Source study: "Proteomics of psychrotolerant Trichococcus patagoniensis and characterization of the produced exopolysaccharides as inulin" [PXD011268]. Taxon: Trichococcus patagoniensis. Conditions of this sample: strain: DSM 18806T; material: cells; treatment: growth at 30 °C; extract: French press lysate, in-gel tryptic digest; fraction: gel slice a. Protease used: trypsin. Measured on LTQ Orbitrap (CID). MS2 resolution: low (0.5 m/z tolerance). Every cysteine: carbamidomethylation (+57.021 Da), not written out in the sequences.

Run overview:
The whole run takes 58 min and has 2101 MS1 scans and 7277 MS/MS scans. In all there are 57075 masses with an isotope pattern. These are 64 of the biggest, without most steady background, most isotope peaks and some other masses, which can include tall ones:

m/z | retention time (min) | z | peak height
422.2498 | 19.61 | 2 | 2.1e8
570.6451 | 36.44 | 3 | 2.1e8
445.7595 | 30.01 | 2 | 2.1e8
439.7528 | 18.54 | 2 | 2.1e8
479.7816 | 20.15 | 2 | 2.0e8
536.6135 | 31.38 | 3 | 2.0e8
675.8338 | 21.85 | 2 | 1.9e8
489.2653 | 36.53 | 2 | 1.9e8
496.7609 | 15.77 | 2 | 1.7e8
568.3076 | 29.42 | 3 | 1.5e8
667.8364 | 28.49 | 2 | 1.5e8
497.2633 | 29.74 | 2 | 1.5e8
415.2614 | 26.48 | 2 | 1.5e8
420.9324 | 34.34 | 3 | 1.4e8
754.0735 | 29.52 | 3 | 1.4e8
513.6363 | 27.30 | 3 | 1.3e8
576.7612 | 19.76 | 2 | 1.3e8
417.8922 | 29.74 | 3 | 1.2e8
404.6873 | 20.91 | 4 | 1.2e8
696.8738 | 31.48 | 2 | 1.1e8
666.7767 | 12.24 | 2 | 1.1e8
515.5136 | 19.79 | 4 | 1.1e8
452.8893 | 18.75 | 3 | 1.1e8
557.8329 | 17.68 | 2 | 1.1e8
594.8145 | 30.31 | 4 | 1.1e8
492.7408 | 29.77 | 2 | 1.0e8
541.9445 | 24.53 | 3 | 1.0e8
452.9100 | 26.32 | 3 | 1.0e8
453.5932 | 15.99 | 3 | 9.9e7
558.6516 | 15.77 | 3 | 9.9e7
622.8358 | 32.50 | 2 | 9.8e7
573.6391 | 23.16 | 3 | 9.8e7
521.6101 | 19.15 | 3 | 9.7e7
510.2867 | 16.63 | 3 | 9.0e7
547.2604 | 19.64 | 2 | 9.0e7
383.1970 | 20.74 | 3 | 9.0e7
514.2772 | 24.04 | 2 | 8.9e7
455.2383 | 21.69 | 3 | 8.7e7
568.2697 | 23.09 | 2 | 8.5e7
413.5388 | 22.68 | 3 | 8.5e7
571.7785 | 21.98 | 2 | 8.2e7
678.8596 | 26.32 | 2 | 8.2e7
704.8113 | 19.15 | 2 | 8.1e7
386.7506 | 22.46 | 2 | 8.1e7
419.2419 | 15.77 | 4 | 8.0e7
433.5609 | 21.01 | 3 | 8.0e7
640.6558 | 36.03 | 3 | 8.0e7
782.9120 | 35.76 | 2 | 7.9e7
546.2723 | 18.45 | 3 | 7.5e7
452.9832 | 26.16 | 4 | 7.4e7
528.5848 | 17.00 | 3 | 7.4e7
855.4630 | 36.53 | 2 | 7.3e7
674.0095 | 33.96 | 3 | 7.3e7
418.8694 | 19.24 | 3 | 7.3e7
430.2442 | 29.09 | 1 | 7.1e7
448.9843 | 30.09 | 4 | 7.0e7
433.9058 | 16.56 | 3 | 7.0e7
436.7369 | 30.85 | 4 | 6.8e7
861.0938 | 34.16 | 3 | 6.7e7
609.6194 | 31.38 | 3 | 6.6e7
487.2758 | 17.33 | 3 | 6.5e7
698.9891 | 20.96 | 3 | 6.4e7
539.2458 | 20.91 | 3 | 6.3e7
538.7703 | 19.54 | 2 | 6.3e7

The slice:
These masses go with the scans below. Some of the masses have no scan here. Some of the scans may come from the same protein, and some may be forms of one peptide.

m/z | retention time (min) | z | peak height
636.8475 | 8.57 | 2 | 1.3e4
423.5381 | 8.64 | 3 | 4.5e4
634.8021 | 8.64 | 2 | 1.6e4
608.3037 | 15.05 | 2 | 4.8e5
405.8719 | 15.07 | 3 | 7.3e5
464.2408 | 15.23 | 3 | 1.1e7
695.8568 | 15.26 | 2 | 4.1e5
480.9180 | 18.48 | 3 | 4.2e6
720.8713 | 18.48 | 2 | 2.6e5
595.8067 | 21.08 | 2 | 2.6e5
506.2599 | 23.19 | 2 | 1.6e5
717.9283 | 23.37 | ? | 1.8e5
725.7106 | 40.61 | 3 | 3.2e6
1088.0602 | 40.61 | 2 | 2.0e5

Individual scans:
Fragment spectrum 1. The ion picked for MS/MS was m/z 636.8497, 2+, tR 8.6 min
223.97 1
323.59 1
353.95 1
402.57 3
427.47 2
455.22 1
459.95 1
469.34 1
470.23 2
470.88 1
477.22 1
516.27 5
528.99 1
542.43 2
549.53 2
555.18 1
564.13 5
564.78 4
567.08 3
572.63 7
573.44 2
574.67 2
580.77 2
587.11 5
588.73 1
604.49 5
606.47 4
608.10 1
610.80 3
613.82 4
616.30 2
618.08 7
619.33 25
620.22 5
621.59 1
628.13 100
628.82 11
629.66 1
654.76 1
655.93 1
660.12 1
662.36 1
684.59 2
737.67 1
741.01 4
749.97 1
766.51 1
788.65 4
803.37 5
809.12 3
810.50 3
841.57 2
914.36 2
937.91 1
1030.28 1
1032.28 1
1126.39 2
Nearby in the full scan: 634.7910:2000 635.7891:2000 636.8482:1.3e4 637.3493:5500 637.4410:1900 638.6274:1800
Candidates, best first: not identified

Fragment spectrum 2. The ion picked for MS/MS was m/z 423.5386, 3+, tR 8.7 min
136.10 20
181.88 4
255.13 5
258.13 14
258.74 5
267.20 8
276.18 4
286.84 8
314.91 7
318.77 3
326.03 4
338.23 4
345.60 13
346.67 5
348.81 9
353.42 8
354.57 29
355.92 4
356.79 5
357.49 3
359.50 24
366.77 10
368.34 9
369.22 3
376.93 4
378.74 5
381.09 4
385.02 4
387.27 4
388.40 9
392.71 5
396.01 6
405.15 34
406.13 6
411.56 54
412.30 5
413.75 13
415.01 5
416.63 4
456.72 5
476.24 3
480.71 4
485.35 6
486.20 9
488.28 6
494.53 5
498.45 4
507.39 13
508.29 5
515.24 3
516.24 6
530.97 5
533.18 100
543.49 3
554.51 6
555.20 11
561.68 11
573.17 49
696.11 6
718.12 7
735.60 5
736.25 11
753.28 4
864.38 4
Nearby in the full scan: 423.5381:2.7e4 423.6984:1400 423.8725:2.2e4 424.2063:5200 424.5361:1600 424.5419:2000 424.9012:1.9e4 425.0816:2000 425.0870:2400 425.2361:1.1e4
Candidates, best first:
1. KVEESYQEEK (confidence 0.99)
Peak assignments:
* 276.18 = y2
* 405.15 = y3
* 533.18 = y4
* 267.20 = y4 2+
* 348.81 = y5 2+
* 456.72 = y7 2+
* 486.20 = b4
* 573.17 = b5
* 736.25 = b6
* 864.38 = b7
* 258.13 = y2-H2O
* 555.20 = b5-H2O
* 561.68 = b9 2+ or y9-H2O 2+
* 136.10 = immonium Y
* 406.13 = y3 13C

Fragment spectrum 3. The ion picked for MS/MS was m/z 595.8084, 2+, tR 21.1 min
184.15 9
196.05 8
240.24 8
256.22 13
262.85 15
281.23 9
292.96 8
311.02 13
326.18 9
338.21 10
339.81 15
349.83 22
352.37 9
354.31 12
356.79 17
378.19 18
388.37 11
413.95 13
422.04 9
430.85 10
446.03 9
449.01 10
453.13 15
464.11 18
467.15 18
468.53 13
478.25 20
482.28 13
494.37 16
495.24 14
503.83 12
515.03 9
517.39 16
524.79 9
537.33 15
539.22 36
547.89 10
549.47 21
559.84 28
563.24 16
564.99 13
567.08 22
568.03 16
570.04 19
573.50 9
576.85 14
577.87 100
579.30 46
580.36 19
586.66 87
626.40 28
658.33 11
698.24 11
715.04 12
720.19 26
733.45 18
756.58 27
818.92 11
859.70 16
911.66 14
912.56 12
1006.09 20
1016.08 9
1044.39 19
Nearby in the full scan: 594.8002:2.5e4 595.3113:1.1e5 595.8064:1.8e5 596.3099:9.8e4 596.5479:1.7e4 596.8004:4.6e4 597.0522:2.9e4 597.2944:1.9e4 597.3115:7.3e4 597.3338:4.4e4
Candidates, best first: unknown

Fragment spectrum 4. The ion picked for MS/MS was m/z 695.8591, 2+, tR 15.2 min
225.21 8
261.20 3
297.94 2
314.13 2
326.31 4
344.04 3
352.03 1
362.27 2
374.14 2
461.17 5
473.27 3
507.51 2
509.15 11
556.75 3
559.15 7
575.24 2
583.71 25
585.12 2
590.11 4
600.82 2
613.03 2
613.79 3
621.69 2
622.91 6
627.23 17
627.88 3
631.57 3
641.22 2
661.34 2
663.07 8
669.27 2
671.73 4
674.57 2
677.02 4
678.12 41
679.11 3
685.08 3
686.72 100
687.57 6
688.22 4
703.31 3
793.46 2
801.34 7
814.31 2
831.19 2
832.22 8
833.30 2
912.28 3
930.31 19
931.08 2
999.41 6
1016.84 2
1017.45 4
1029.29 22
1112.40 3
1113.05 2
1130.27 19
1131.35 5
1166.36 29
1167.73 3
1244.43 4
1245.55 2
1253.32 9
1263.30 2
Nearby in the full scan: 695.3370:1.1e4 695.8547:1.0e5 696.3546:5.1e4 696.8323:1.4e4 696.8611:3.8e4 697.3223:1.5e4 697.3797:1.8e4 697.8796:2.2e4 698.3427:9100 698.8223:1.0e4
Candidates, best first:
1. HSHVEIENAINK (confidence 0.99)
Peak assignments:
* 261.20 = y2
* 374.14 = y3
* 559.15 = y5
* 688.22 = y6
* 801.34 = y7
* 930.31 = y8
* 1029.29 = y9
* 1166.36 = y10
* 583.71 = y10 2+
* 1253.32 = y11
* 627.23 = y11 2+
* 461.17 = b4
* 590.11 = b5
* 703.31 = b6
* 832.22 = b7
* 1017.45 = b9
* 509.15 = b9 2+
* 1130.27 = b10
* 1244.43 = b11
* 912.28 = y8-H2O
* 344.04 = b3-H2O
* 685.08 = b6-H2O
* 814.31 = b7-H2O
* 999.41 = b9-H2O
* 1112.40 = b10-H2O
* 686.72 = prec-H2O 2+
* 833.30 = b7 13C
* 1131.35 = b10 13C
* 1245.55 = b11 13C

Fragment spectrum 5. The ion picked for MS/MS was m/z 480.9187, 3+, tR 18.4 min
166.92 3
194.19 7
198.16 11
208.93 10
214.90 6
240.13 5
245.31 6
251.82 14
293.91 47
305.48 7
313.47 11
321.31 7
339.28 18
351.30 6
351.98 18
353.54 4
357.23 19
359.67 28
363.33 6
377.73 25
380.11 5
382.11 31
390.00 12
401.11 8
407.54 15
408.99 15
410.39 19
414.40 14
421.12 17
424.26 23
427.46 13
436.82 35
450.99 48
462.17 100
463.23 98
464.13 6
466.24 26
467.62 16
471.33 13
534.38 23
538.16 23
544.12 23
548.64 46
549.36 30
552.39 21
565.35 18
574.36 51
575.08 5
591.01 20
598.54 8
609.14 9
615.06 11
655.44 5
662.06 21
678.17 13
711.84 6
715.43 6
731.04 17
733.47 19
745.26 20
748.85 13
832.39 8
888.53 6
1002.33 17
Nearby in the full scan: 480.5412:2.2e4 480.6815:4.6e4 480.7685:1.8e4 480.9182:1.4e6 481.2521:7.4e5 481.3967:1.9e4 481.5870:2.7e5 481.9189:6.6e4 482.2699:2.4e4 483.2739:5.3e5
Candidates, best first:
1. MKKTELTAEDFK (confidence 0.99)
Peak assignments:
* 293.91 = y2
* 538.16 = y4
* 609.14 = y5
* 305.48 = y5 2+
* 655.44 = y11 2+
* 245.31 = b4 2+
* 832.39 = b7
* 574.36 = b10 2+
* 471.33 = b4-H2O
* 357.23 = b6-H2O 2+
* 565.35 = b10-H2O 2+

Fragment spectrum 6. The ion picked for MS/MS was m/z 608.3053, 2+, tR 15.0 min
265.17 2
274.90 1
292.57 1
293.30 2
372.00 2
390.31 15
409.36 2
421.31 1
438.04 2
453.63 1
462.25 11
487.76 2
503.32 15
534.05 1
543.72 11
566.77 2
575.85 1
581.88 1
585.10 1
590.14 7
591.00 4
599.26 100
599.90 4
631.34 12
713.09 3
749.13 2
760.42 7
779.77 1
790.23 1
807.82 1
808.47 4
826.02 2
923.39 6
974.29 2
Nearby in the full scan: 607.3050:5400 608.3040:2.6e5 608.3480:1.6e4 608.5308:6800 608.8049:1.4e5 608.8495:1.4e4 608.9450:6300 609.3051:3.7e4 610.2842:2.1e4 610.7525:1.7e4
Candidates, best first:
1. EYYEKISQR (confidence 0.99)
Peak assignments:
* 390.31 = y3
* 503.32 = y4
* 631.34 = y5
* 760.42 = y6
* 923.39 = y7
* 462.25 = y7 2+
* 543.72 = y8 2+
* 713.09 = b5
* 808.47 = b6-H2O
* 265.17 = a2
* 599.26 = prec-H2O 2+

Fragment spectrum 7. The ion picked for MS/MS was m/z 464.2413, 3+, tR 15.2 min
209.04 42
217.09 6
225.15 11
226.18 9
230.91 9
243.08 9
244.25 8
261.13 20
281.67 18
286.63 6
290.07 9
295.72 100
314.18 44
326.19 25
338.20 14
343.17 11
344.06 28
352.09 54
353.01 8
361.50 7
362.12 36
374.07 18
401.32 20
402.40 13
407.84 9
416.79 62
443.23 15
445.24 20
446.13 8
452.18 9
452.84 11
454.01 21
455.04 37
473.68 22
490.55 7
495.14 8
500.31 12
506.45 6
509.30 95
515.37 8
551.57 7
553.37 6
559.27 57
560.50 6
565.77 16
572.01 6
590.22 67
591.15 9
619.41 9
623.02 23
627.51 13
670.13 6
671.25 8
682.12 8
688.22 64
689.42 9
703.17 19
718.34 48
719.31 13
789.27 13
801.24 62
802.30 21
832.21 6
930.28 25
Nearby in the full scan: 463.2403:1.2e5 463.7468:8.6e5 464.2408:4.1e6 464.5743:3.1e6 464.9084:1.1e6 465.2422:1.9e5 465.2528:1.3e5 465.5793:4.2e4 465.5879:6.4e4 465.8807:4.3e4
Same neutral mass as scan 4, in a different charge state and at about the same time. Recurring here: scan 4's b5, b7, b9 2+, y2, y3, y5, y6 and y11 2+.
Candidates, best first:
1. HSHVEIENAINK (confidence 0.99)
Peak assignments:
* 261.13 = y2
* 374.07 = y3
* 445.24 = y4
* 559.27 = y5
* 688.22 = y6
* 401.32 = y7 2+
* 515.37 = y9 2+
* 627.51 = y11 2+
* 225.15 = b2
* 362.12 = b3
* 590.22 = b5
* 295.72 = b5 2+
* 352.09 = b6 2+
* 832.21 = b7
* 416.79 = b7 2+
* 473.68 = b8 2+
* 509.30 = b9 2+
* 565.77 = b10 2+
* 623.02 = b11 2+
* 243.08 = y2-H2O
* 671.25 = y6-NH3
* 506.45 = y9-H2O 2+
* 344.06 = b3-H2O
* 443.23 = b4-H2O
* 343.17 = b6-H2O 2+
* 407.84 = b7-H2O 2+
* 500.31 = b9-H2O 2+
* 446.13 = y4 13C
* 591.15 = b5 13C
* 689.42 = y6 13C

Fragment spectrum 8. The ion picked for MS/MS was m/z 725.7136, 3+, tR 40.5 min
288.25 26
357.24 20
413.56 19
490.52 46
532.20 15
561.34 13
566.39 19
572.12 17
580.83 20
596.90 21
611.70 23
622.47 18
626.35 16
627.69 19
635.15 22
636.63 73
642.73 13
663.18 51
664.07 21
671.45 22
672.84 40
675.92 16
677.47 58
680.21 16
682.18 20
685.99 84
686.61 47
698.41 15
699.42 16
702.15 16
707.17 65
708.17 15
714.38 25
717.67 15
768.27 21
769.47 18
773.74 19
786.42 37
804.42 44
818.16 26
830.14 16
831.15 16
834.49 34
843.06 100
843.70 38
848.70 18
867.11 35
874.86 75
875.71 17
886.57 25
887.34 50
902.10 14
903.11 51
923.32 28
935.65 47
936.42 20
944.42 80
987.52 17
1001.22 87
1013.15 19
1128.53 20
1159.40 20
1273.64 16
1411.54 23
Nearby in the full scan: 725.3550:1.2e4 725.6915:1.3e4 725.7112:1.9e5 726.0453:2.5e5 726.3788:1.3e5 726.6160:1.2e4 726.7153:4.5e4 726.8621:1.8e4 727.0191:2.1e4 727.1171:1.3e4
Candidates, best first:
1. LSEIDKEQSELVSNLSDLR (confidence 0.99)
Peak assignments:
* 288.25 = y2
* 490.52 = y4
* 804.42 = y7
* 867.11 = y15 2+
* 923.32 = y16 2+
* 1159.40 = b10
* 636.63 = b11 2+
* 686.61 = b12 2+
* 843.70 = b15 2+
* 887.34 = b16 2+
* 944.42 = b17 2+
* 1001.22 = b18 2+
* 699.42 = y6-H2O
* 677.47 = b12-H2O 2+
* 834.49 = b15-H2O 2+
* 935.65 = b17-H2O 2+

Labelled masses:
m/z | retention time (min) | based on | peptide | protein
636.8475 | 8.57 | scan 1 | unassigned | -
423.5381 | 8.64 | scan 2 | KVEESYQEEK | ezrA
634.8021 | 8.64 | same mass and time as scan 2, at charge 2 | KVEESYQEEK | ezrA
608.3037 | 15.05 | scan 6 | EYYEKISQR | ezrA
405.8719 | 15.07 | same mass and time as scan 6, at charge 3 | EYYEKISQR | ezrA
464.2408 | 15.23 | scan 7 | HSHVEIENAINK | ezrA
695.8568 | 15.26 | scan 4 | HSHVEIENAINK | ezrA
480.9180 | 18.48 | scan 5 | MKKTELTAEDFK | DhaL domain-containing protein (A0A2T5IAE7)
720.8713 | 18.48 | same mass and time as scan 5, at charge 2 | MKKTELTAEDFK | DhaL domain-containing protein (A0A2T5IAE7)
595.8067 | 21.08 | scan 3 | unassigned | -
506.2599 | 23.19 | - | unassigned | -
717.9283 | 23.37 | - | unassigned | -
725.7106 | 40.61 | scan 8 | LSEIDKEQSELVSNLSDLR | ezrA
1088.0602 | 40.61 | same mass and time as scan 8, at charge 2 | LSEIDKEQSELVSNLSDLR | ezrA

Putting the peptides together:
- Scans 2, 4, 6, 7 and 8: 4 peptides of Septation ring formation regulator EzrA (ezrA, A0A2T5IR57). These scans cover residues 384-411, 515-526 and 558-567 of its 572 residues.